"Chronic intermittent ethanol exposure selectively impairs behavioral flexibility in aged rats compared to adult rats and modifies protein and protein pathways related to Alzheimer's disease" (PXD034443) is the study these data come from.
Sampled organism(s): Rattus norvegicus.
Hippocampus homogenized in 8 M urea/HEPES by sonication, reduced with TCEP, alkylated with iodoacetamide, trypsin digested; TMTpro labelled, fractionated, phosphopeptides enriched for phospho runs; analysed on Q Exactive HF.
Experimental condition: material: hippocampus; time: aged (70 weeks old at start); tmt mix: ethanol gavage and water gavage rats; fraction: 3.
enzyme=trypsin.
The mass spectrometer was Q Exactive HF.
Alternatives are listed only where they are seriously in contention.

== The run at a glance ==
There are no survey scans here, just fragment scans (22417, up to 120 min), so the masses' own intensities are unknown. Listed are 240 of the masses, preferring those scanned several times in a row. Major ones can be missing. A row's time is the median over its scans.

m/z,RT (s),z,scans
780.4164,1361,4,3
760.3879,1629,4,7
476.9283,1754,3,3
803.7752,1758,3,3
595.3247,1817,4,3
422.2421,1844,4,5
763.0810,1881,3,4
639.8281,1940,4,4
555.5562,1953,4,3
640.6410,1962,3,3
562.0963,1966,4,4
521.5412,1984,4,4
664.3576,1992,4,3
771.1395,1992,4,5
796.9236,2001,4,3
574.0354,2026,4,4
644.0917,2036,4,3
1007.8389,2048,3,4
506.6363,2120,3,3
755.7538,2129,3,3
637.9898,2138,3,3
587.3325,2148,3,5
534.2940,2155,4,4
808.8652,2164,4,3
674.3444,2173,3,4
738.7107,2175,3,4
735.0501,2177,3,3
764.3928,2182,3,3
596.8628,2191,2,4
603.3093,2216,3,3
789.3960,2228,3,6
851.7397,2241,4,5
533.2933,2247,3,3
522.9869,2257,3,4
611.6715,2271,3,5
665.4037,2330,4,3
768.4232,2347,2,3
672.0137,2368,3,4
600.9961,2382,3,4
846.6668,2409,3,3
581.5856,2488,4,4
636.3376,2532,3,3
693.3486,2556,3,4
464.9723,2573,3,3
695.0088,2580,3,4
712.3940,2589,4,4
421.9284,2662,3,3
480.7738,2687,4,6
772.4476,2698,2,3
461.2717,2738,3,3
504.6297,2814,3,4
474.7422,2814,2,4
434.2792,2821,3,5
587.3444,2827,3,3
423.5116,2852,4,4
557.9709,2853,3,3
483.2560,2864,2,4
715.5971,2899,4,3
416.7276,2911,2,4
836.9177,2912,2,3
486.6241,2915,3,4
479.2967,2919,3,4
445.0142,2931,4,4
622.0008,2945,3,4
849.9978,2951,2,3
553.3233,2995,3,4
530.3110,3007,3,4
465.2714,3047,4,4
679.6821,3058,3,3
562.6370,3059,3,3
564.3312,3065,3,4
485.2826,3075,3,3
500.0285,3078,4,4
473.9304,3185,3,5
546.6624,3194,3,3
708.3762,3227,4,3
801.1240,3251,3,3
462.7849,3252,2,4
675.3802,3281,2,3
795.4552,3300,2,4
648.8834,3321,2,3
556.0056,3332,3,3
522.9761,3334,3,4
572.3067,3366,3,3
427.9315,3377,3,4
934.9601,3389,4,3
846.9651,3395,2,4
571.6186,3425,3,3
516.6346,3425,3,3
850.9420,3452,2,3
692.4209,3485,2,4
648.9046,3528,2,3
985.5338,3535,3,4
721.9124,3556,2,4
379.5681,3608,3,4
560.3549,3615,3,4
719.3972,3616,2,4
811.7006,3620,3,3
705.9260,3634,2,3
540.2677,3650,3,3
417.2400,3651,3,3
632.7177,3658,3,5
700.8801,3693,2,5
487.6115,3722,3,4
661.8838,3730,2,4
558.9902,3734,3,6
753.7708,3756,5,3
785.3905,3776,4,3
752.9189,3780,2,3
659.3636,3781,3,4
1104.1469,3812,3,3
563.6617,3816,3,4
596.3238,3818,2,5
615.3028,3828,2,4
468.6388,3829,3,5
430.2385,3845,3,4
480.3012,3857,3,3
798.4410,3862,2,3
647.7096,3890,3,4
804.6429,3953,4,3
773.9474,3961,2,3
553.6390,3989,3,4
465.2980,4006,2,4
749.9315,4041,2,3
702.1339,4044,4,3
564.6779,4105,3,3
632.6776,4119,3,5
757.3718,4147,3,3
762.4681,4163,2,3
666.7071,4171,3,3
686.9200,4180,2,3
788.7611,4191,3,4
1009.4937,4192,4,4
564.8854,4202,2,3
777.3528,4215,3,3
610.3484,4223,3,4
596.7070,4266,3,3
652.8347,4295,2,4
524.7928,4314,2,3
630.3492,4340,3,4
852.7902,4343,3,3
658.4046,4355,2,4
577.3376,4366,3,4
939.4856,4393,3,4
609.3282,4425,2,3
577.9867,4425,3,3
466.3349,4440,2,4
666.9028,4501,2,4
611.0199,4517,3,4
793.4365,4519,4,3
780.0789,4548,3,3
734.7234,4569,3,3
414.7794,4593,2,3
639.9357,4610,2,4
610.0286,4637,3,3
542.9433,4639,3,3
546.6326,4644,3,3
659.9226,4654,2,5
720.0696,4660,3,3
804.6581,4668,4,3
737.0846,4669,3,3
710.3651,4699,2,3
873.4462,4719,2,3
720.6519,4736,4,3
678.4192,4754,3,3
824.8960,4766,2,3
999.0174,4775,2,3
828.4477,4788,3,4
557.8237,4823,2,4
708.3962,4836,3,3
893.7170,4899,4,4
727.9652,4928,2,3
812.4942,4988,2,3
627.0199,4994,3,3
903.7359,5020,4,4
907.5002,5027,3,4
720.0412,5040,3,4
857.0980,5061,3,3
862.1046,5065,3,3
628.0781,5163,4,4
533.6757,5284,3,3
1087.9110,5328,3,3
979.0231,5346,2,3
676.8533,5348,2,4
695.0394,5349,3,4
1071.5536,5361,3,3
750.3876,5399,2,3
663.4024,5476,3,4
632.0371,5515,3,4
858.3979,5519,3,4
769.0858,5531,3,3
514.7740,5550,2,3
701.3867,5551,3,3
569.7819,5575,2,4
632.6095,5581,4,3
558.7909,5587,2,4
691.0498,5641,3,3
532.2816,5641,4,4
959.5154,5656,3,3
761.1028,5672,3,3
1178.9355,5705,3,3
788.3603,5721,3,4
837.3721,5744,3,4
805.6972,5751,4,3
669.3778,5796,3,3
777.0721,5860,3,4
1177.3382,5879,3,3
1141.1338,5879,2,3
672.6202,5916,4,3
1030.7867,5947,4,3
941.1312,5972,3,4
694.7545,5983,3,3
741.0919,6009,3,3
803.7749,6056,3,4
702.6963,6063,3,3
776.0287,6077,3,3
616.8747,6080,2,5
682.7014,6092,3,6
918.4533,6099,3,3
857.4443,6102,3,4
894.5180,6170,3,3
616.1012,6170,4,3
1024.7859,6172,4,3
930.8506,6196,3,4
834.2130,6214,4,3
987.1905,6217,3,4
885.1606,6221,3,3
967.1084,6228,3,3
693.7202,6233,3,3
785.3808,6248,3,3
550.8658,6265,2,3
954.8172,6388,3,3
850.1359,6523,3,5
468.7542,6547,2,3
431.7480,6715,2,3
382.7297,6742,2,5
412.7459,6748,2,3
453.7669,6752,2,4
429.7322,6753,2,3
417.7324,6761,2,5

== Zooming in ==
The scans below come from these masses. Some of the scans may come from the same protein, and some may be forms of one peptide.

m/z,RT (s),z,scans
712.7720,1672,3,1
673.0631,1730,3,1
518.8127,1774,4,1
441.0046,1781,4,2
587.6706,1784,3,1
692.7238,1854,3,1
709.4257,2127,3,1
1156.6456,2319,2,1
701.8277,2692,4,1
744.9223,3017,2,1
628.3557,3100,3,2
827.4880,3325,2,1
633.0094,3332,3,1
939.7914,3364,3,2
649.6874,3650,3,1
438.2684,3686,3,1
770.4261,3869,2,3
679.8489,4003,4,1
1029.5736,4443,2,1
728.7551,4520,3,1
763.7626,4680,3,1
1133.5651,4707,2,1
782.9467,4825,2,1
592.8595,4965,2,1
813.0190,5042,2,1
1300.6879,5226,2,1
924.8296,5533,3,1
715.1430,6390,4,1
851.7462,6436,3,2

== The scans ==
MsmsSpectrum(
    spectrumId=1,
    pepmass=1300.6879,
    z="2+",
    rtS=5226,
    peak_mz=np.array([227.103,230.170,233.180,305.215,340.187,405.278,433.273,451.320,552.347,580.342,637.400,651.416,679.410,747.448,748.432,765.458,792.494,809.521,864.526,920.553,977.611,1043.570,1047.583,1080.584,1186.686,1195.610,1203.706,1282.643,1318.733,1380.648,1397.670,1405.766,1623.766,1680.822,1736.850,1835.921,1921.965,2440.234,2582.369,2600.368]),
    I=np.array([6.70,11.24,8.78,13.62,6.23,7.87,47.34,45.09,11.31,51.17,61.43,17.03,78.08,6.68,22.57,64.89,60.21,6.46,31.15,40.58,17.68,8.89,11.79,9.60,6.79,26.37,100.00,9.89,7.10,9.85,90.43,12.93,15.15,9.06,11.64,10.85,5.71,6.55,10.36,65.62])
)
Assigned peaks: 1203.71 -> y7, 1397.67 -> b9, 679.41 -> b3, 2600.37 -> p, 765.46 -> y3, 637.40 -> y2, 792.49 -> b4, 580.34 -> b2, 433.27 -> b1, 451.32 -> y1, 920.55 -> b5, 864.53 -> y4, 1195.61 -> b7, 748.43 -> y3-NH3, 977.61 -> y5, 651.42 -> a3, 1623.77 -> b11, 305.22 -> intact tag, 1405.77 -> y9, 1736.85 -> b12, 552.35 -> a2, 1835.92 -> b13, 1282.64 -> b8, 1380.65 -> b9-NH3, 1080.58 -> b6, 1680.82 -> y11, 405.28 -> a1, 1318.73 -> y8, 1186.69 -> y7-NH3, 227.10 -> PE internal, 747.45 -> y3-H2O, 340.19 -> PEL internal, 1921.97 -> y13
Call: [+304.2071]-QFVLQC[+57.0215]DSDPELVQWK[+304.2071] 99%

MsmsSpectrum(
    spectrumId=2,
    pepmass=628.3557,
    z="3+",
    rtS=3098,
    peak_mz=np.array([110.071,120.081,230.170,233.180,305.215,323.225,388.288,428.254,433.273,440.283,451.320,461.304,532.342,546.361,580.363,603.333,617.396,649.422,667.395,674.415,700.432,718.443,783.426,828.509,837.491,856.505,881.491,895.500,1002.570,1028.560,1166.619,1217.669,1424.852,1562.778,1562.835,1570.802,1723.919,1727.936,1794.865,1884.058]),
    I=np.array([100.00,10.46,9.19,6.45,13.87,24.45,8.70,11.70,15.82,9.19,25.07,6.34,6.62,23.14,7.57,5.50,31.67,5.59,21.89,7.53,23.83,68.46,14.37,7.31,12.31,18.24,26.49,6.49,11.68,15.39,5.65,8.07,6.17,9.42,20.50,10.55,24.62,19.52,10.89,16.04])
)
Assigned peaks: 110.07 -> immonium H, 718.44 -> b5, 617.40 -> b4, 881.49 -> y5, 451.32 -> y1, 700.43 -> b5-H2O, 546.36 -> b3, 667.40 -> y3, 433.27 -> b2, 1028.56 -> y6, 305.22 -> intact tag, 837.49 -> b6-H2O, 428.25 -> b6 2+, 1002.57 -> b7, 120.08 -> immonium F, 580.36 -> y2
Call: [+304.2071]-AGIATHFVDSEK[+304.2071] 99%

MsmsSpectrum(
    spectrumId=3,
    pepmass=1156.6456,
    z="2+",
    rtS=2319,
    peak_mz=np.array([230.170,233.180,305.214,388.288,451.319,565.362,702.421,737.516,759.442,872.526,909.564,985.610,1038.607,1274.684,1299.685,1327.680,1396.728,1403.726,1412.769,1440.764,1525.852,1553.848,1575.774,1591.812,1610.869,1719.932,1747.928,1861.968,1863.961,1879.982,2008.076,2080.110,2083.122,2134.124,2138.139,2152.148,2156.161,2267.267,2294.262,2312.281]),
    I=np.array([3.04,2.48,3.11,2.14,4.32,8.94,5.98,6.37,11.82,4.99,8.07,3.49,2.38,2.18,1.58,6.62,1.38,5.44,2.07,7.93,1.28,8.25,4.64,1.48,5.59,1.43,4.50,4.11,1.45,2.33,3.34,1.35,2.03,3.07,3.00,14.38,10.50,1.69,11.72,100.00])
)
Assigned peaks: 2312.28 -> p, 759.44 -> y4, 565.36 -> y2, 1553.85 -> b8, 909.56 -> b3, 1440.76 -> b7, 1327.68 -> b6, 737.52 -> b1, 702.42 -> y3, 1610.87 -> b9, 1403.73 -> y9, 872.53 -> y5, 1575.77 -> y11, 1747.93 -> b10, 451.32 -> y1, 1861.97 -> b11, 985.61 -> y6, 305.21 -> intact tag, 1038.61 -> b4, 1274.68 -> y8, 1412.77 -> a7, 1299.69 -> a6, 1719.93 -> a10, 1525.85 -> a8
Call: [+304.2071]-K[+304.2071]GDEC[+57.0215]ELLGHNK[+304.2071] 99%

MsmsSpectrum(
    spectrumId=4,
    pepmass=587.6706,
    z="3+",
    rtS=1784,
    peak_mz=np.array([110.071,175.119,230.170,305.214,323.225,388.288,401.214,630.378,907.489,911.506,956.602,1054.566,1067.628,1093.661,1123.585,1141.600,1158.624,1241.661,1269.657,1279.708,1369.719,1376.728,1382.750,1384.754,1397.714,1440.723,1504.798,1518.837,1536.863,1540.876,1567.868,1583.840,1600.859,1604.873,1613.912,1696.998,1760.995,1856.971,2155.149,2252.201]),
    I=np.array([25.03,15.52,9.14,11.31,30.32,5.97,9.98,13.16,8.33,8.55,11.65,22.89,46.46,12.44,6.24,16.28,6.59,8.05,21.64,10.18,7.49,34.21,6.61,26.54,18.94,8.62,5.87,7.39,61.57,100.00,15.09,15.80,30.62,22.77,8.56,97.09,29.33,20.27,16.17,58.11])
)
Assigned peaks: 1067.63 -> y6, 1761.00 -> p, 110.07 -> immonium H, 175.12 -> y1, 630.38 -> b3-CH4SO, 305.21 -> intact tag, 1279.71 -> y8-CH4SO, 401.21 -> y3
Call: [+304.2071]-LM[+15.9949]EPHK[+304.2071]PER 90%

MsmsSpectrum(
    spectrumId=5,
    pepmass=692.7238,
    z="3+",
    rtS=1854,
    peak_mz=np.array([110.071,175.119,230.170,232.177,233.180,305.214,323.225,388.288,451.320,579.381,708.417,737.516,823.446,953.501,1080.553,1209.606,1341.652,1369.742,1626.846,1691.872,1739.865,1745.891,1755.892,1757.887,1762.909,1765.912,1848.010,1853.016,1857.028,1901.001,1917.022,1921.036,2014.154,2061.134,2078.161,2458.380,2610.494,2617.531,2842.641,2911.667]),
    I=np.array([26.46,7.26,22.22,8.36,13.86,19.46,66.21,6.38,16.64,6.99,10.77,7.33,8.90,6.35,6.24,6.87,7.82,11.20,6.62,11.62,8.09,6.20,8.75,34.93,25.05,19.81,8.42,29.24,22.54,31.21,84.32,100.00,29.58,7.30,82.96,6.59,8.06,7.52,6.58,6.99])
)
Assigned peaks: 305.21 -> intact tag, 451.32 -> y1, 708.42 -> y3, 823.45 -> y4, 737.52 -> b1, 579.38 -> y2, 1080.55 -> y6
Call: [+304.2071]-K[+304.2071]QMQEDEQK[+304.2071] 90%

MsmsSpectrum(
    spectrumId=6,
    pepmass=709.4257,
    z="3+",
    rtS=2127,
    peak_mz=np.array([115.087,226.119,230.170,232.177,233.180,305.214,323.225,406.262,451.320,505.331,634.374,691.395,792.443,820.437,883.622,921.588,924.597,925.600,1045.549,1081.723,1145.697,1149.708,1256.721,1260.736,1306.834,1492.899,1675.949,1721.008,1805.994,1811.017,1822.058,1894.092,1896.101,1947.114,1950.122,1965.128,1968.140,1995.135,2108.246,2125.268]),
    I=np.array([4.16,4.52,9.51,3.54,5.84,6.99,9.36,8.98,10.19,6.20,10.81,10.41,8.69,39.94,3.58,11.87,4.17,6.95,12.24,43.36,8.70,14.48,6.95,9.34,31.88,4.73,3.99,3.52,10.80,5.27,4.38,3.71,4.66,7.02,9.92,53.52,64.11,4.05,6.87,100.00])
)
Assigned peaks: 1081.72 -> y4, 820.44 -> b5, 1306.83 -> y6, 1045.55 -> b7, 634.37 -> b3, 691.40 -> b4, 451.32 -> y1, 406.26 -> b1, 792.44 -> a5, 305.21 -> intact tag, 505.33 -> b2, 1492.90 -> y8, 1675.95 -> b10, 883.62 -> y2, 1721.01 -> y10
Call: [+304.2071]-TVEGEPQPTK[+304.2071]K[+304.2071] 99%

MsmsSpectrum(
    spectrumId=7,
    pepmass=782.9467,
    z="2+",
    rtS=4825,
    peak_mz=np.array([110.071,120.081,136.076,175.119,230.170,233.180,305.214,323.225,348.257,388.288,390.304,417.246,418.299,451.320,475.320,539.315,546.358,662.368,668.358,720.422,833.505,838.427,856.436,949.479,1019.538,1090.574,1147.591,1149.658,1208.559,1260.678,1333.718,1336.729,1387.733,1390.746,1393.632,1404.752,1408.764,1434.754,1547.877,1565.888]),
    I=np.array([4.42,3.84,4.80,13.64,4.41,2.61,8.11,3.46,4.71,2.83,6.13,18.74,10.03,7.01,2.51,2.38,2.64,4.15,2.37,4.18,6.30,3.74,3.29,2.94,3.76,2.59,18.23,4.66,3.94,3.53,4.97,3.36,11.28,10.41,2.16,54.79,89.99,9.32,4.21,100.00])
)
Assigned peaks: 417.25 -> y3, 1147.59 -> y11, 175.12 -> y1, 418.30 -> b1, 305.21 -> intact tag, 833.51 -> b6, 390.30 -> a1, 720.42 -> b5, 1019.54 -> y9, 546.36 -> b3, 1090.57 -> y10, 475.32 -> b2
Call: [+304.2071]-IGASSLLSDIER 99%

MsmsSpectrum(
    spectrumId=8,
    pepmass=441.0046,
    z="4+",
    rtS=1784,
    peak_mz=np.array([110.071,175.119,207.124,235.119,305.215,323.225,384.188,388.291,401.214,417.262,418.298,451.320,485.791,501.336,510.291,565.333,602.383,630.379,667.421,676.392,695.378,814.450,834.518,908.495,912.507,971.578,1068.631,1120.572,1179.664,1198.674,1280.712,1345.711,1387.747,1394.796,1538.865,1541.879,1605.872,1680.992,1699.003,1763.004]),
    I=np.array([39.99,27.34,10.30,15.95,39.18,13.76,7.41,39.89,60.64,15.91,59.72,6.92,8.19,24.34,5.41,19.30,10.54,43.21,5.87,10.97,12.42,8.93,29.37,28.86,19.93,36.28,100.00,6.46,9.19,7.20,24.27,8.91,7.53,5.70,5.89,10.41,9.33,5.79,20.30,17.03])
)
Assigned peaks: 401.21 -> y3, 418.30 -> b1, 630.38 -> b3-CH4SO, 110.07 -> immonium H, 305.22 -> intact tag, 175.12 -> y1, 501.34 -> b2-CH4SO, 565.33 -> b2, 417.26 -> y4 2+, 485.79 -> y5 2+, 384.19 -> y3-NH3, 667.42 -> PHK[+304.2071] internal
Call: [+304.2071]-LM[+15.9949]EPHK[+304.2071]PER 99%

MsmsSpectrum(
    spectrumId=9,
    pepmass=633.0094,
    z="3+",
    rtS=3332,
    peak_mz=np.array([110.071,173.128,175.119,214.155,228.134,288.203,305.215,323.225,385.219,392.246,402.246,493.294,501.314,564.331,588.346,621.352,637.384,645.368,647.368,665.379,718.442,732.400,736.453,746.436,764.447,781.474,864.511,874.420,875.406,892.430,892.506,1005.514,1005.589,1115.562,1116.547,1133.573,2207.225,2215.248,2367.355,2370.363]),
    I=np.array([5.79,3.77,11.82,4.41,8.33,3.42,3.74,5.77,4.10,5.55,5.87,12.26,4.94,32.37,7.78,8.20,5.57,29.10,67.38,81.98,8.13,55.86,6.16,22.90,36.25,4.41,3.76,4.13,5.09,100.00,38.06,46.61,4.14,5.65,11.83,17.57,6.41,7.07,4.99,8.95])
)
Assigned peaks: 892.43 -> y8, 665.38 -> b4, 647.37 -> b4-H2O, 732.40 -> y7, 1005.51 -> y9, 892.51 -> b6, 764.45 -> b5, 564.33 -> b3, 645.37 -> y6, 746.44 -> b5-H2O, 1133.57 -> y10, 493.29 -> b2, 1116.55 -> y10-NH3, 175.12 -> y1, 228.13 -> VQ internal, 588.35 -> y5, 736.45 -> a5, 402.25 -> y3, 1115.56 -> y10-H2O, 637.38 -> a4, 392.25 -> b1, 875.41 -> y8-NH3, 501.31 -> y4, 1005.59 -> b7, 874.42 -> y8-H2O, 385.22 -> y3-NH3, 864.51 -> a6, 305.22 -> intact tag, 288.20 -> y2
Call: [+304.2071]-STATVQIC[+57.0215]SGSVNLR 99%

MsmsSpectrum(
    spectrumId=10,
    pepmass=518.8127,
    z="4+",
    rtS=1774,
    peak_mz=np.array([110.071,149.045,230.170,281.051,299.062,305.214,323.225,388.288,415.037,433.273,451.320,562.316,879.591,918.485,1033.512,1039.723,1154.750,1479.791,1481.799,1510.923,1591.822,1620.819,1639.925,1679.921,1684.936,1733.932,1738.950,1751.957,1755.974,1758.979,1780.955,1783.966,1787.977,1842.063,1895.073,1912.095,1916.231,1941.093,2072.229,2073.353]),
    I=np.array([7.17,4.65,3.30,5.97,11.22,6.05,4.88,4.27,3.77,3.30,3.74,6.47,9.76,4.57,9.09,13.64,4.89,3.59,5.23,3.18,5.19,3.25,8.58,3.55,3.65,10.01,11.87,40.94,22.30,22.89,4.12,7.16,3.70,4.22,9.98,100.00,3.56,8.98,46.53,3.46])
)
Assigned peaks: 2072.23 -> p, 1039.72 -> y3, 1033.51 -> b6, 562.32 -> b2, 305.21 -> intact tag, 1154.75 -> y4, 918.49 -> b5, 451.32 -> y1, 433.27 -> b1, 1510.92 -> y7
Call: [+304.2071]-QELQDDK[+304.2071]RK[+304.2071] 90%

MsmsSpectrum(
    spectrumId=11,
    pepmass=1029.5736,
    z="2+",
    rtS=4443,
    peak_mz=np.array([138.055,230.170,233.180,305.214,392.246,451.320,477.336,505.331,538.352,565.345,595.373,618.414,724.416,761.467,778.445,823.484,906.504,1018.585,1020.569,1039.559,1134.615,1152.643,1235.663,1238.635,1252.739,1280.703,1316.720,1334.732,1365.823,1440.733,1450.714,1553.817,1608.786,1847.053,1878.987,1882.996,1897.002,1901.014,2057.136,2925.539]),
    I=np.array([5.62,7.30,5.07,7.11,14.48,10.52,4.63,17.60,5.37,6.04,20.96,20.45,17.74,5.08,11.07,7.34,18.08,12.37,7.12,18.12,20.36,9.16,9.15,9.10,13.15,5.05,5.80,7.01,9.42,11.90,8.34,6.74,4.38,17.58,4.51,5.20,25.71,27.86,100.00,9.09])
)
Assigned peaks: 595.37 -> y3, 618.41 -> b3, 1134.62 -> b7, 1039.56 -> y7, 906.50 -> b5, 724.42 -> y4, 505.33 -> b2, 392.25 -> b1, 1440.73 -> y10, 778.45 -> b4, 451.32 -> y1, 1152.64 -> y8, 1235.66 -> b8, 823.48 -> y5, 1020.57 -> p-H2O 2+, 305.21 -> intact tag, 1334.73 -> b9, 1553.82 -> y11, 1316.72 -> b9-H2O, 538.35 -> y2, 1280.70 -> y9, 477.34 -> a2
Call: [+304.2071]-SIIC[+57.0215]QIDTVEGSK[+304.2071] 99%

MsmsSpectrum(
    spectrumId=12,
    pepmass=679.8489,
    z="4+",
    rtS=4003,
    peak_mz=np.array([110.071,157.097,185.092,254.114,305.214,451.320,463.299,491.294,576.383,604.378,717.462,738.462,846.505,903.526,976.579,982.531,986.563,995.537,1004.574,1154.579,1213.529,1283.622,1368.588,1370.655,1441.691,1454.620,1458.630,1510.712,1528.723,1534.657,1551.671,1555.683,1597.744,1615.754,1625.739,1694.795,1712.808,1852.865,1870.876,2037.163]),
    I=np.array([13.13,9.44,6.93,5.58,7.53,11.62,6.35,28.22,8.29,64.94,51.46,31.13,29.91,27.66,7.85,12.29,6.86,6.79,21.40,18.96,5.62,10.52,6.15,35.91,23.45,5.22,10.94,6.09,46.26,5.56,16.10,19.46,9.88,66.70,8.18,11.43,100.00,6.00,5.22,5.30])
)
Assigned peaks: 1712.81 -> y13, 1615.75 -> y12, 604.38 -> b2, 717.46 -> b3, 1528.72 -> y11, 1370.66 -> y9, 738.46 -> y3, 846.51 -> b4, 491.29 -> b1, 903.53 -> b5, 1441.69 -> y10, 1004.57 -> b6, 1154.58 -> y7, 982.53 -> y5, 451.32 -> y1, 1694.80 -> y13-H2O, 1283.62 -> y8, 1597.74 -> y12-H2O, 157.10 -> PS-CO internal, 576.38 -> a2, 976.58 -> a6, 305.21 -> intact tag, 185.09 -> PS internal, 986.56 -> b6-H2O, 463.30 -> a1, 1510.71 -> y11-H2O, 1852.87 -> y15-H2O, 1870.88 -> y15
Call: [+304.2071]-WLLEGTPSSASEGDEDMRK[+304.2071] 99%

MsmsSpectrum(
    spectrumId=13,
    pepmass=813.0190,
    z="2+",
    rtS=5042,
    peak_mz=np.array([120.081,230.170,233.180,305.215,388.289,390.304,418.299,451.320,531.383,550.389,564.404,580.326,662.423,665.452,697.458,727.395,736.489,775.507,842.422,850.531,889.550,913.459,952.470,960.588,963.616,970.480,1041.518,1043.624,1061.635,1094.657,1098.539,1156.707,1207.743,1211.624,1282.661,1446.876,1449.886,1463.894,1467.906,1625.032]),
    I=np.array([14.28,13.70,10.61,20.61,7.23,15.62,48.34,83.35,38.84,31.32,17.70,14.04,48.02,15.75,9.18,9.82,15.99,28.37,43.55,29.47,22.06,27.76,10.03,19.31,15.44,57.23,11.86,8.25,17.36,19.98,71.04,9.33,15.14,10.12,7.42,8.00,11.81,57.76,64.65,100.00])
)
Assigned peaks: 1625.03 -> p, 451.32 -> y1, 418.30 -> b1, 662.42 -> b3, 531.38 -> b2, 850.53 -> y5, 775.51 -> b4, 889.55 -> b5, 305.22 -> intact tag, 1094.66 -> y7, 960.59 -> b6, 564.40 -> y2, 1061.64 -> b7, 736.49 -> y4, 665.45 -> y3, 390.30 -> a1, 963.62 -> y6, 1207.74 -> y8, 1156.71 -> b8-H2O, 1043.62 -> b7-H2O
Call: [+304.2071]-LIMINATIK[+304.2071] 99%

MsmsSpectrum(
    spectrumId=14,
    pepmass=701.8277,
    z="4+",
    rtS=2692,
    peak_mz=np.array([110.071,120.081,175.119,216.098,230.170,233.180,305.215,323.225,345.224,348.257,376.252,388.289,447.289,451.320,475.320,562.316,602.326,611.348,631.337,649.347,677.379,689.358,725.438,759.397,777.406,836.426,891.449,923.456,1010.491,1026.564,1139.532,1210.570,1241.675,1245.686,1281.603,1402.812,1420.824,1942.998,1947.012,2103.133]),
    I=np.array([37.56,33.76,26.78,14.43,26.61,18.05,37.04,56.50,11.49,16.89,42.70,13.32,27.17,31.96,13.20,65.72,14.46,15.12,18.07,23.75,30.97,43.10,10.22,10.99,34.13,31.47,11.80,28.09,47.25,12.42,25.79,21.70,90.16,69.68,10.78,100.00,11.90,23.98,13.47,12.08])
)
Assigned peaks: 562.32 -> b3, 1010.49 -> y9, 689.36 -> y6, 376.25 -> b1, 305.22 -> intact tag, 777.41 -> b5, 120.08 -> immonium F, 836.43 -> y7, 923.46 -> y8, 447.29 -> b2, 175.12 -> y1, 1139.53 -> y10, 649.35 -> b4, 1210.57 -> y11, 631.34 -> b4-H2O, 348.26 -> a1, 602.33 -> y5, 216.10 -> SQ internal, 891.45 -> b6, 345.22 -> y3, 759.40 -> b5-H2O, 1281.60 -> y12
Call: [+304.2071]-AADSQNSGEGNTSAAESSFSQEVAR 99%

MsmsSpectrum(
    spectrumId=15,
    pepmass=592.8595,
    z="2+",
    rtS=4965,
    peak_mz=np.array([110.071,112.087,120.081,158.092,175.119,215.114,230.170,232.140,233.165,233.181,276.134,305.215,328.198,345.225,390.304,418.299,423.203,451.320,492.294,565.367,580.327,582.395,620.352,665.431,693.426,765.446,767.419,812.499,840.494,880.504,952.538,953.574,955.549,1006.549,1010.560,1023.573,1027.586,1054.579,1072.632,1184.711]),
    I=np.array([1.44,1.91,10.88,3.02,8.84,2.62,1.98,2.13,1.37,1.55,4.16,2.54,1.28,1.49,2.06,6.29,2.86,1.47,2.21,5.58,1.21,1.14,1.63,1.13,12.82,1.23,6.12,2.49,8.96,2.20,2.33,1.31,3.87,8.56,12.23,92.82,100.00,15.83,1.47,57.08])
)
Assigned peaks: 1184.71 -> p, 693.43 -> b3, 120.08 -> immonium F, 840.49 -> b4, 175.12 -> y1, 418.30 -> b1, 767.42 -> y6, 565.37 -> b2, 158.09 -> y1-NH3, 215.11 -> y2-NH3, 305.22 -> intact tag, 812.50 -> a4, 492.29 -> y4, 232.14 -> y2, 390.30 -> a1, 112.09 -> immonium R-NH3, 620.35 -> y5, 345.23 -> y3, 953.57 -> b5, 328.20 -> y3-NH3, 665.43 -> a3
Call: [+304.2071]-LFQFIGR 99%

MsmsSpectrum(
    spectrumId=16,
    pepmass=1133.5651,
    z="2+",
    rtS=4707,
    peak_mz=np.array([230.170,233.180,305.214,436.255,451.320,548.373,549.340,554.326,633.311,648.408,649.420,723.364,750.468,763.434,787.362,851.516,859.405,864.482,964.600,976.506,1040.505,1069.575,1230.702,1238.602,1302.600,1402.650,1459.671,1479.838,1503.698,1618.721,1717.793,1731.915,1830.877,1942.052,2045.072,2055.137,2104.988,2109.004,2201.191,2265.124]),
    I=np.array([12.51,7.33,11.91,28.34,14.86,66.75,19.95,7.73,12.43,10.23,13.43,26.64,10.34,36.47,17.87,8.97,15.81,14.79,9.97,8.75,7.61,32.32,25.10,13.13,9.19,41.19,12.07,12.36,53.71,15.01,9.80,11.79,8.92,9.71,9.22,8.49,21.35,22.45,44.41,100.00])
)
Assigned peaks: 1503.70 -> y14, 1402.65 -> y13, 763.43 -> b4, 436.26 -> b1, 549.34 -> b2, 859.41 -> y8, 1618.72 -> y15, 864.48 -> b5, 633.31 -> y6, 305.21 -> intact tag, 648.41 -> b3, 1717.79 -> y16, 1830.88 -> y17
Call: [+304.2071]-MIVDTPGFQNPEWGGSAR 90%

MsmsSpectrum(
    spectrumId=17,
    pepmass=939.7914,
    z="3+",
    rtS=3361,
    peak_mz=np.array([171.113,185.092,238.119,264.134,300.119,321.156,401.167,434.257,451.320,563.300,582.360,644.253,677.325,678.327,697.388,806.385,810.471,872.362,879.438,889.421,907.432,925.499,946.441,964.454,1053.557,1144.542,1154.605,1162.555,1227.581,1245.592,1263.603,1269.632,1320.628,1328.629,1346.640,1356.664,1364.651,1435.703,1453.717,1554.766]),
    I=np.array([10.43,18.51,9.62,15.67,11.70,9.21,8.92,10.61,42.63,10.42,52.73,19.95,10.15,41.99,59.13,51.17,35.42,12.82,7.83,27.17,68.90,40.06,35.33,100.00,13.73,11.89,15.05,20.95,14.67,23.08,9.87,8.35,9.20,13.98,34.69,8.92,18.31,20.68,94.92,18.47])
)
Assigned peaks: 964.45 -> b6, 1453.72 -> y10, 907.43 -> b5, 697.39 -> y3, 582.36 -> y2, 806.39 -> b4, 451.32 -> y1, 678.33 -> b3, 925.50 -> y5, 810.47 -> y4, 946.44 -> b6-H2O, 1346.64 -> b10-H2O, 889.42 -> b5-H2O, 1245.59 -> b9-H2O, 1162.56 -> b8, 1435.70 -> y10-H2O, 644.25 -> PSDTQD internal, 185.09 -> PS internal, 1554.77 -> y11, 1364.65 -> b10, 1154.61 -> y7, 1053.56 -> y6, 1144.54 -> b8-H2O, 300.12 -> PSD internal, 434.26 -> b1, 563.30 -> b2, 1263.60 -> b9, 1356.66 -> y9, 401.17 -> TPSD internal, 1269.63 -> y8, 879.44 -> a5
Call: [+304.2071]-EEN[+0.9840]QTGPTTTPSDTQDLDMK[+304.2071] 99%

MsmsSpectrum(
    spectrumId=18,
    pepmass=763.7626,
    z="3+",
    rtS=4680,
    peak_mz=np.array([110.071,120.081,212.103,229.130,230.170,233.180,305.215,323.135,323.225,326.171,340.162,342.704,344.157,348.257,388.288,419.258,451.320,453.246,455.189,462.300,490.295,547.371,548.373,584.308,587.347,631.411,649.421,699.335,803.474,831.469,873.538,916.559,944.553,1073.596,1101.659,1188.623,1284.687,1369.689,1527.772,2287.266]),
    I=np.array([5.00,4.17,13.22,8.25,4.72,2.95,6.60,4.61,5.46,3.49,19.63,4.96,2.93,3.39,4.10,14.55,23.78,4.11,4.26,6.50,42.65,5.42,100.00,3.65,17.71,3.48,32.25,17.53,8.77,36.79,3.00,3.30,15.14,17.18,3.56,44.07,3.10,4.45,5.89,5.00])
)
Assigned peaks: 548.37 -> y2, 1188.62 -> b8, 490.30 -> b2, 831.47 -> b5, 649.42 -> y3, 451.32 -> y1, 340.16 -> PNQ internal, 587.35 -> b3, 699.34 -> PPFLED internal, 1073.60 -> b7, 944.55 -> b6, 419.26 -> b1, 212.10 -> PN internal, 803.47 -> a5, 305.22 -> intact tag, 462.30 -> a2, 1527.77 -> b11, 455.19 -> DPNQ internal, 120.08 -> immonium F, 453.25 -> PNQL internal, 584.31 -> PPFLE internal, 1101.66 -> y7, 631.41 -> y3-H2O, 916.56 -> a6, 873.54 -> y5-NH3
Call: [+304.2071]-NAPPFLEDPNQLTPK[+304.2071] 99%

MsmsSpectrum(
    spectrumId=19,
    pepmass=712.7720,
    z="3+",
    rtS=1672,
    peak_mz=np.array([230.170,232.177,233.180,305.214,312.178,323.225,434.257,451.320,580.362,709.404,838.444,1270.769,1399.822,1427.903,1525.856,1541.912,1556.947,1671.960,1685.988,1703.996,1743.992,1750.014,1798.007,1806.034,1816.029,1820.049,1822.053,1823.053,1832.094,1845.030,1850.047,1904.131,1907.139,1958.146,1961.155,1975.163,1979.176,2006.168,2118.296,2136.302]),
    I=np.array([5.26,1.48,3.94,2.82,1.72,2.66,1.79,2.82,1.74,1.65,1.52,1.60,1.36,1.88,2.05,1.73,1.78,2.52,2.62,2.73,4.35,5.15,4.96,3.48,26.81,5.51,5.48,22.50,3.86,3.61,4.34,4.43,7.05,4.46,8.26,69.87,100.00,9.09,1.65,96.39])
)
Assigned peaks: 2136.30 -> p, 305.21 -> intact tag, 451.32 -> y1, 1685.99 -> b6, 1427.90 -> b4, 434.26 -> b1, 1556.95 -> b5, 580.36 -> y2, 709.40 -> y3, 838.44 -> y4
Call: [+304.2071]-EK[+304.2071]K[+304.2071]EEEK[+304.2071] 60%; or [+304.2071]-EK[+304.2071]EK[+304.2071]EEK[+304.2071] 15%; or [+304.2071]-K[+304.2071]EK[+304.2071]EEEK[+304.2071] 15%

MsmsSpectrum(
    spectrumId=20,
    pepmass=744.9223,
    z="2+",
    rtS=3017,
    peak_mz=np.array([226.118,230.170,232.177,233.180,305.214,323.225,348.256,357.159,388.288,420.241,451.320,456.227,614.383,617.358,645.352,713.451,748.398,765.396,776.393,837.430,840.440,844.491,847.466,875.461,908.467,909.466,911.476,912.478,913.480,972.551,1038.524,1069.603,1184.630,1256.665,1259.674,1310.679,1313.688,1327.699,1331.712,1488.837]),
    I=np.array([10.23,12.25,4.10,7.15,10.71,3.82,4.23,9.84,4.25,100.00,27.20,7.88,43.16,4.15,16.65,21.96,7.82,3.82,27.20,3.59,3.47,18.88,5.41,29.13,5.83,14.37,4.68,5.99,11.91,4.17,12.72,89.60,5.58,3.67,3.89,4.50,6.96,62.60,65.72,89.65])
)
Assigned peaks: 420.24 -> b1, 1488.84 -> p, 1069.60 -> y6, 614.38 -> y2, 875.46 -> b5, 451.32 -> y1, 776.39 -> b4, 713.45 -> y3, 844.49 -> y4, 645.35 -> b3, 1038.52 -> b6, 305.21 -> intact tag, 226.12 -> PQ internal, 357.16 -> PQM internal, 456.23 -> PQMV internal, 748.40 -> a4, 847.47 -> a5, 972.55 -> y5, 617.36 -> a3
Call: [+304.2071]-DPQMVYK[+304.2071] 99%

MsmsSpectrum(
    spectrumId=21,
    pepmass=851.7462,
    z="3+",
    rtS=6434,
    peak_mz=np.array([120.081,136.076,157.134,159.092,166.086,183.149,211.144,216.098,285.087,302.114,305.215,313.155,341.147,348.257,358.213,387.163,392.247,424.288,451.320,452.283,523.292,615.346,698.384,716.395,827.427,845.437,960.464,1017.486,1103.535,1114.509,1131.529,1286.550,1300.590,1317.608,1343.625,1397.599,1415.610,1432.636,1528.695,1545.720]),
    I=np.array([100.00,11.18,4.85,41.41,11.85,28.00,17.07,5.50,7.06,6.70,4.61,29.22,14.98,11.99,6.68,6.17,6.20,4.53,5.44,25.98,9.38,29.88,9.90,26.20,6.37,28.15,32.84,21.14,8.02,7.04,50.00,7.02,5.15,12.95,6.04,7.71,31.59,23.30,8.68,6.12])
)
Assigned peaks: 120.08 -> immonium F, 1131.53 -> b7, 159.09 -> immonium W, 960.46 -> b5, 1415.61 -> b9-NH3, 615.35 -> b2, 313.16 -> y2, 845.44 -> b4, 183.15 -> PI-CO internal, 716.40 -> b3, 452.28 -> b1, 1432.64 -> b9, 1017.49 -> b6, 211.14 -> PI internal, 1317.61 -> b8, 166.09 -> y1, 136.08 -> immonium Y, 698.38 -> b3-H2O, 523.29 -> y4, 1528.70 -> b10-NH3, 1103.54 -> a7, 1114.51 -> b7-NH3, 302.11 -> WD internal, 358.21 -> PIF internal, 827.43 -> b4-H2O, 387.16 -> GNNT internal, 1545.72 -> b10, 216.10 -> NT internal, 1300.59 -> b8-NH3, 305.22 -> intact tag, 424.29 -> a1
Call: [+304.2071]-FYTEDGNWDLVGNNTPIFF 99%

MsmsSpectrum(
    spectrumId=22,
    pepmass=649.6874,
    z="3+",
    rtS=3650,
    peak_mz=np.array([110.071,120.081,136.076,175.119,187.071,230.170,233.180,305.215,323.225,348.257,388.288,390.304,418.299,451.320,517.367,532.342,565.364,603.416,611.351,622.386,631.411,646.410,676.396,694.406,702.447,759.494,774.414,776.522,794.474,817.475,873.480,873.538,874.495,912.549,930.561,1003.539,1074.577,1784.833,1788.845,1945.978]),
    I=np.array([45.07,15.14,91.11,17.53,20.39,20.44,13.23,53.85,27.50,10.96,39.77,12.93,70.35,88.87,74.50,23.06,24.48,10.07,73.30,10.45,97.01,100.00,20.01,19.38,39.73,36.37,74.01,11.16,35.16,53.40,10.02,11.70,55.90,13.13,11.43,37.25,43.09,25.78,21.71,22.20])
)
Assigned peaks: 631.41 -> b3, 136.08 -> immonium Y, 451.32 -> y1, 517.37 -> b2, 774.41 -> y3, 611.35 -> y2, 418.30 -> b1, 874.50 -> b6, 305.22 -> intact tag, 817.48 -> b5, 1074.58 -> b8, 702.45 -> b4, 1003.54 -> b7, 187.07 -> AN[+0.9840] internal, 390.30 -> a1, 603.42 -> a3, 873.48 -> y4
Call: [+304.2071]-LVNAN[+0.9840]GEAVYC[+57.0215]K[+304.2071] 99%

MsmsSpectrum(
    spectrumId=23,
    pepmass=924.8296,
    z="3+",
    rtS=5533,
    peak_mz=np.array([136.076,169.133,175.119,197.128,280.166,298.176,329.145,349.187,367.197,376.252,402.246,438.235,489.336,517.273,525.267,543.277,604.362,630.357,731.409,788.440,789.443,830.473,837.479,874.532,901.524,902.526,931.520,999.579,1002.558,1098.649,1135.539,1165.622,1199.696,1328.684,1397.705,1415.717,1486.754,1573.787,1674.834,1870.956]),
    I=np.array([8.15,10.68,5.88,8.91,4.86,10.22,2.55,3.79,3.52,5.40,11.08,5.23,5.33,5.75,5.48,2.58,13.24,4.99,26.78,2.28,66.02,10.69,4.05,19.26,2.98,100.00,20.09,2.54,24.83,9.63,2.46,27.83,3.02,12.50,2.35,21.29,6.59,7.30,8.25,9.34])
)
Assigned peaks: 902.53 -> b6, 789.44 -> b5, 1165.62 -> y10, 731.41 -> y6, 1002.56 -> y9, 1415.72 -> y12, 931.52 -> y8, 874.53 -> a6, 604.36 -> b3, 1328.68 -> y11, 402.25 -> y3, 830.47 -> y7, 169.13 -> PV-CO internal, 298.18 -> PVT internal, 1098.65 -> b8, 1870.96 -> y17, 197.13 -> PV internal, 1674.83 -> y15, 136.08 -> immonium Y, 1573.79 -> y14, 1486.75 -> y13, 175.12 -> y1, 517.27 -> y4, 376.25 -> b1, 489.34 -> b2, 630.36 -> y5, 280.17 -> PVT-H2O internal, 1199.70 -> b9, 543.28 -> PVTSAS internal, 999.58 -> b7, 1397.71 -> y12-H2O
Call: [+304.2071]-ALDQGIPVTSASYYATVTLDQVR 99%

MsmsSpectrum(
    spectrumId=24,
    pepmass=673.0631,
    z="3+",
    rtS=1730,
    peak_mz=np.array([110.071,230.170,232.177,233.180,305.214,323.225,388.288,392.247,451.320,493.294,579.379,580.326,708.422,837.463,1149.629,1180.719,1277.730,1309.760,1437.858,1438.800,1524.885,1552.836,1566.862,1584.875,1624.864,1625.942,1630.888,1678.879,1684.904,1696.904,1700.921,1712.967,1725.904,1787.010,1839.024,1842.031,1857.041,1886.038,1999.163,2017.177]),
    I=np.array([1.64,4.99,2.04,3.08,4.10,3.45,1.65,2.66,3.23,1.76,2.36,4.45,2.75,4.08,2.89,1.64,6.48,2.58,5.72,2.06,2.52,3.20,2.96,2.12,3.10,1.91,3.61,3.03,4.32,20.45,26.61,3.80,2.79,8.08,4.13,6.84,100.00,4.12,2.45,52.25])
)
Assigned peaks: 2017.18 -> p, 1437.86 -> y7, 580.33 -> b3, 305.21 -> intact tag, 837.46 -> y4, 451.32 -> y1, 1566.86 -> b9, 708.42 -> y3, 392.25 -> b1, 1309.76 -> b7, 1524.89 -> y8, 579.38 -> y2, 1438.80 -> b8, 1625.94 -> y9, 493.29 -> b2, 1180.72 -> b6
Call: [+304.2071]-STSPAK[+304.2071]EEQK[+304.2071] 90%

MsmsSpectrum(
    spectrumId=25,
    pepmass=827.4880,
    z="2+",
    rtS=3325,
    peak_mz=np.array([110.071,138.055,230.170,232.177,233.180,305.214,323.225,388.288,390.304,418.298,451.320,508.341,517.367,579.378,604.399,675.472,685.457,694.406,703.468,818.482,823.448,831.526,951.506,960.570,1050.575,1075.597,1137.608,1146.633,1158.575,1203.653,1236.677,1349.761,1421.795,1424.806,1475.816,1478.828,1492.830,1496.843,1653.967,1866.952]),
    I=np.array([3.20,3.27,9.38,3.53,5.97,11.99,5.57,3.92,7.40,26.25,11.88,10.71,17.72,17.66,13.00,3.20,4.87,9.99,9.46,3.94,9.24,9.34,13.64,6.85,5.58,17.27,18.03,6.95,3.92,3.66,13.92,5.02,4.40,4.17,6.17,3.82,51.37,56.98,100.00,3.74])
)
Assigned peaks: 1653.97 -> p, 418.30 -> b1, 1137.61 -> y8, 517.37 -> b2, 579.38 -> y3, 1075.60 -> b7, 1236.68 -> y9, 951.51 -> y6, 604.40 -> b3, 305.21 -> intact tag, 451.32 -> y1, 508.34 -> y2, 694.41 -> y4, 703.47 -> b4, 831.53 -> b5, 823.45 -> y5, 390.30 -> a1, 1146.63 -> b8, 960.57 -> b6, 1050.58 -> y7, 685.46 -> b4-H2O, 818.48 -> p-H2O 2+, 1203.65 -> b9, 675.47 -> a4
Call: [+304.2071]-LVSVQEDAGK[+304.2071] 99%

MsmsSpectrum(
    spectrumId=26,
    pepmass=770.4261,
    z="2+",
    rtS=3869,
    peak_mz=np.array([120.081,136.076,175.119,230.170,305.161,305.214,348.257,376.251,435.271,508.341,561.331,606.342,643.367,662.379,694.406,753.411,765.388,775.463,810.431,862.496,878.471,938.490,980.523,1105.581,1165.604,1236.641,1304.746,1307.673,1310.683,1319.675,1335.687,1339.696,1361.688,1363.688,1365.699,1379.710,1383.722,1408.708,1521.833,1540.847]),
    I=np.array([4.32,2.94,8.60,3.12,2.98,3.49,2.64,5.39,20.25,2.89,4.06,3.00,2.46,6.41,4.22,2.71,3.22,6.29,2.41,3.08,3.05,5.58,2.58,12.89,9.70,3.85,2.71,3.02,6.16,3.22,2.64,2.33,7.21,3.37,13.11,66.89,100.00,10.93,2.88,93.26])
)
Assigned peaks: 435.27 -> y3, 1105.58 -> b8, 175.12 -> y1, 662.38 -> b4, 775.46 -> b5, 376.25 -> b1, 120.08 -> immonium F, 561.33 -> b3, 305.21 -> intact tag, 765.39 -> y6, 862.50 -> b6, 878.47 -> y7, 305.16 -> y2-NH3, 348.26 -> a1
Call: [+304.2071]-AGQTLSQDLFR 99%

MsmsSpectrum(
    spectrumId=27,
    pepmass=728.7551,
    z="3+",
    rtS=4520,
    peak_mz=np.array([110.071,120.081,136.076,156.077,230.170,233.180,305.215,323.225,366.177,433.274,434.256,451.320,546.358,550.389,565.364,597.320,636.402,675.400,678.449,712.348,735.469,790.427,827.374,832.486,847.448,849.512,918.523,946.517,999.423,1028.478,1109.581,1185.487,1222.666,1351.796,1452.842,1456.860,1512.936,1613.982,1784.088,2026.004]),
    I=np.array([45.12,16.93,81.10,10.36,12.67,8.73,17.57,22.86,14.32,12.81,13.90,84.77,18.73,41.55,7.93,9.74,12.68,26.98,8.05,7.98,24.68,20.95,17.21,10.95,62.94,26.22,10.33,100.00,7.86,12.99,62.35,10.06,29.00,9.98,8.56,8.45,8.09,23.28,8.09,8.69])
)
Assigned peaks: 946.52 -> b6, 451.32 -> y1, 136.08 -> immonium Y, 847.45 -> b5, 1109.58 -> b7, 550.39 -> y2, 1222.67 -> b8, 675.40 -> b3, 849.51 -> y5, 735.47 -> y4, 790.43 -> b4, 546.36 -> b2, 305.22 -> intact tag, 433.27 -> b1, 832.49 -> y5-NH3, 918.52 -> a6, 678.45 -> y3
Call: [+304.2071]-QIEN[+0.9840]GVYLINGQVK[+304.2071] 99%

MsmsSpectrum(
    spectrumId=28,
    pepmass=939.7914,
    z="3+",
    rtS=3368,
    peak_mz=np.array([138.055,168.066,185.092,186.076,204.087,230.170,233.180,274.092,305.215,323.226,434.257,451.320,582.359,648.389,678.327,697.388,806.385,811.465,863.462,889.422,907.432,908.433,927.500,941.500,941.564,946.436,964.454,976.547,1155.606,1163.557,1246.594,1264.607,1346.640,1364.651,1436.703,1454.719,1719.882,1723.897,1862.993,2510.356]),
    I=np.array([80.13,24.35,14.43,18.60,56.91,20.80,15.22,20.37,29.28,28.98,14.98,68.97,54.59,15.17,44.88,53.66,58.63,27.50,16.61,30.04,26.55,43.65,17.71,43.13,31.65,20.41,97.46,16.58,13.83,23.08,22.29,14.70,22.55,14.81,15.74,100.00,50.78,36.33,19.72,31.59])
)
Same precursor as scan 17 and at about the same time. The peaks in common include that scan's b3, b4, b5, b6, b10, y1, y2 and y3.
Assigned peaks: 964.45 -> b6, 451.32 -> y1, 806.39 -> b4, 582.36 -> y2, 697.39 -> y3, 678.33 -> b3, 889.42 -> b5-H2O, 305.22 -> intact tag, 907.43 -> b5, 1346.64 -> b10-H2O, 946.44 -> b6-H2O, 434.26 -> b1, 1364.65 -> b10, 185.09 -> PS internal
Call: [+304.2071]-EEN[+0.9840]QTGPTTTPSDTQDLDMK[+304.2071] 90%

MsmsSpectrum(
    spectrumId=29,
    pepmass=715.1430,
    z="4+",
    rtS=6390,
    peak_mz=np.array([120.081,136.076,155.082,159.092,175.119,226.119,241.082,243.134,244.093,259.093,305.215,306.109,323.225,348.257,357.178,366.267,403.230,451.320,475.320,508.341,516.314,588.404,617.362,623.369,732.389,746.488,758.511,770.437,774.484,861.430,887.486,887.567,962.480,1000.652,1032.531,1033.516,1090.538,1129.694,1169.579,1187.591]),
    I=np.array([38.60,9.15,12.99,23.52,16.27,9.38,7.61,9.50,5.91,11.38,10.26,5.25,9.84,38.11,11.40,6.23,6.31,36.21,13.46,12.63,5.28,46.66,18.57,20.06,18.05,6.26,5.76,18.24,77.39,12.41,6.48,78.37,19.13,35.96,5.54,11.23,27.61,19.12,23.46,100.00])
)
Assigned peaks: 1187.59 -> y11, 887.57 -> b5, 774.48 -> b4, 588.40 -> b3, 1000.65 -> b6, 1090.54 -> y10, 159.09 -> immonium W, 1169.58 -> y11-H2O, 962.48 -> y8, 1129.69 -> b7, 617.36 -> y5, 732.39 -> y6, 175.12 -> y1, 475.32 -> b2, 155.08 -> PG internal, 861.43 -> y7, 259.09 -> EE internal, 1033.52 -> y9, 305.22 -> intact tag, 243.13 -> LE internal, 226.12 -> PGA internal, 241.08 -> EE-H2O internal, 403.23 -> y3, 746.49 -> a4, 516.31 -> y4
Call: [+304.2071]-GLLWLLEEEALVPGATEDTLLDR 99%

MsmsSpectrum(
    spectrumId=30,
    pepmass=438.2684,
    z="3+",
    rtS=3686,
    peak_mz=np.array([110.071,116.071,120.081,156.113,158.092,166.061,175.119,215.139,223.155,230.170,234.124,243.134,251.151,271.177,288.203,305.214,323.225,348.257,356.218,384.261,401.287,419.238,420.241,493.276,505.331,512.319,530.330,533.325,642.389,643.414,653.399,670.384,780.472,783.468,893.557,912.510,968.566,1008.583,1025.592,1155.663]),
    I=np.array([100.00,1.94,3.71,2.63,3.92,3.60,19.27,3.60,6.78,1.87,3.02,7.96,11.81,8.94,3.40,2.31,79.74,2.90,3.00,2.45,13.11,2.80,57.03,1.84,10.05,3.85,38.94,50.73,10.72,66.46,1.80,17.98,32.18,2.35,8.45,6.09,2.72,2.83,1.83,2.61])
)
Assigned peaks: 110.07 -> immonium H, 643.41 -> y5, 420.24 -> b1, 533.33 -> b2, 530.33 -> y4, 780.47 -> y6, 175.12 -> y1, 670.38 -> b3, 401.29 -> y3, 251.15 -> LH internal, 642.39 -> a3, 505.33 -> a2, 271.18 -> y2-NH3, 893.56 -> y7, 243.13 -> LE internal, 223.16 -> LH-CO internal, 912.51 -> b5, 158.09 -> y1-NH3, 512.32 -> y4-H2O, 215.14 -> LE-CO internal, 288.20 -> y2, 356.22 -> LEI internal, 384.26 -> y3-NH3, 783.47 -> b4, 305.21 -> intact tag, 493.28 -> LHLE internal, 1025.59 -> b6
Call: [+304.2071]-DLHLEILR 99%

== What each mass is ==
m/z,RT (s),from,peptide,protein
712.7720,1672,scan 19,[+304.2071]-EK[+304.2071]K[+304.2071]EEEK[+304.2071] (uncertain),-
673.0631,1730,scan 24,[+304.2071]-STSPAK[+304.2071]EEQK[+304.2071],Palm
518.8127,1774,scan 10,[+304.2071]-QELQDDK[+304.2071]RK[+304.2071],Tpr
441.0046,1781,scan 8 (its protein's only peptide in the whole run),[+304.2071]-LM[+15.9949]EPHK[+304.2071]PER,Ppm1f (rests on one peptide)
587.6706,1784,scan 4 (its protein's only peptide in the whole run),[+304.2071]-LM[+15.9949]EPHK[+304.2071]PER,Ppm1f (rests on one peptide)
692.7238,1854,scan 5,[+304.2071]-K[+304.2071]QMQEDEQK[+304.2071],Palm
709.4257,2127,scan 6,[+304.2071]-TVEGEPQPTK[+304.2071]K[+304.2071],Pikfyve
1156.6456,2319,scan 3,[+304.2071]-K[+304.2071]GDEC[+57.0215]ELLGHNK[+304.2071],Tufm
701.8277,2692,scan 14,[+304.2071]-AADSQNSGEGNTSAAESSFSQEVAR,Tpr
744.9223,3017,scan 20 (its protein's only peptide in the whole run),[+304.2071]-DPQMVYK[+304.2071],Tamm41 (rests on one peptide)
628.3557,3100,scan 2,[+304.2071]-AGIATHFVDSEK[+304.2071],Hibch
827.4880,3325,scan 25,[+304.2071]-LVSVQEDAGK[+304.2071],Pikfyve
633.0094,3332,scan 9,[+304.2071]-STATVQIC[+57.0215]SGSVNLR,Odr4
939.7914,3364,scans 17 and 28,[+304.2071]-EEN[+0.9840]QTGPTTTPSDTQDLDMK[+304.2071],Palm
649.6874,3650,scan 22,[+304.2071]-LVNAN[+0.9840]GEAVYC[+57.0215]K[+304.2071],Cat
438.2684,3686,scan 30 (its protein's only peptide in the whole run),[+304.2071]-DLHLEILR,Ccdc92b (rests on one peptide)
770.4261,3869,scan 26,[+304.2071]-AGQTLSQDLFR,Hibch
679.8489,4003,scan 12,[+304.2071]-WLLEGTPSSASEGDEDMRK[+304.2071],Palm
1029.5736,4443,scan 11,[+304.2071]-SIIC[+57.0215]QIDTVEGSK[+304.2071],Vps13a
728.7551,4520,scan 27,[+304.2071]-QIEN[+0.9840]GVYLINGQVK[+304.2071],Odr4
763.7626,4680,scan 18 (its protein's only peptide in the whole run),[+304.2071]-NAPPFLEDPNQLTPK[+304.2071],Timm17b (rests on one peptide)
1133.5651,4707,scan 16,[+304.2071]-MIVDTPGFQNPEWGGSAR,Myo18a
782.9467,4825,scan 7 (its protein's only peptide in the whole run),[+304.2071]-IGASSLLSDIER,Dera (rests on one peptide)
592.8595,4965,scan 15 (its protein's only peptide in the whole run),[+304.2071]-LFQFIGR,Vps18 (rests on one peptide)
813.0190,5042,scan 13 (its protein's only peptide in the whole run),[+304.2071]-LIMINATIK[+304.2071],Fbxo7 (rests on one peptide)
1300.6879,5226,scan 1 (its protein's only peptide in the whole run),[+304.2071]-QFVLQC[+57.0215]DSDPELVQWK[+304.2071],Grk2 (rests on one peptide)
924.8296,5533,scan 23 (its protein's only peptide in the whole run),[+304.2071]-ALDQGIPVTSASYYATVTLDQVR,Qng1 (rests on one peptide)
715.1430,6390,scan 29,[+304.2071]-GLLWLLEEEALVPGATEDTLLDR,Myo18a
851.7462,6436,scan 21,[+304.2071]-FYTEDGNWDLVGNNTPIFF,Cat

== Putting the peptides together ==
- Scans 2 and 26: 2 peptides of 3-hydroxyisobutyryl-CoA hydrolase, mitochondrial (Hibch, Q5XIE6). These scans cover residues 108-118 and 209-220 of its 385 residues.
- Scans 5, 12, 17, 24 and 28: 4 peptides of Paralemmin-1 (Palm, Q920Q0). These scans cover residues 54-80, 122-131 and 354-373 of its 383 residues.
- Scans 6 and 25: 2 peptides of 1-phosphatidylinositol 3-phosphate 5-kinase (Pikfyve, A0A8I5YBG1). These scans cover residues 321-330 and 1760-1770 of its 2129 residues.
- Scans 9 and 27: 2 peptides of Protein odr-4 homolog (Odr4, A0A8I6AVP7). These scans cover residues 214-227 and 267-281 of its 447 residues.
- Scans 10 and 14: 2 peptides of Nucleoprotein TPR (Tpr, F1MA98). These scans cover residues 1016-1024 and 2028-2052 of its 2360 residues.
- Scans 16 and 29: 2 peptides of Unconventional myosin-XVIIIa (Myo18a, D3ZFD0). These scans cover residues 786-803 and 878-900 of its 2044 residues.
- Scans 21 and 22: 2 peptides of Catalase (Cat, P04762). These scans cover residues 136-154 and 222-233 of its 527 residues.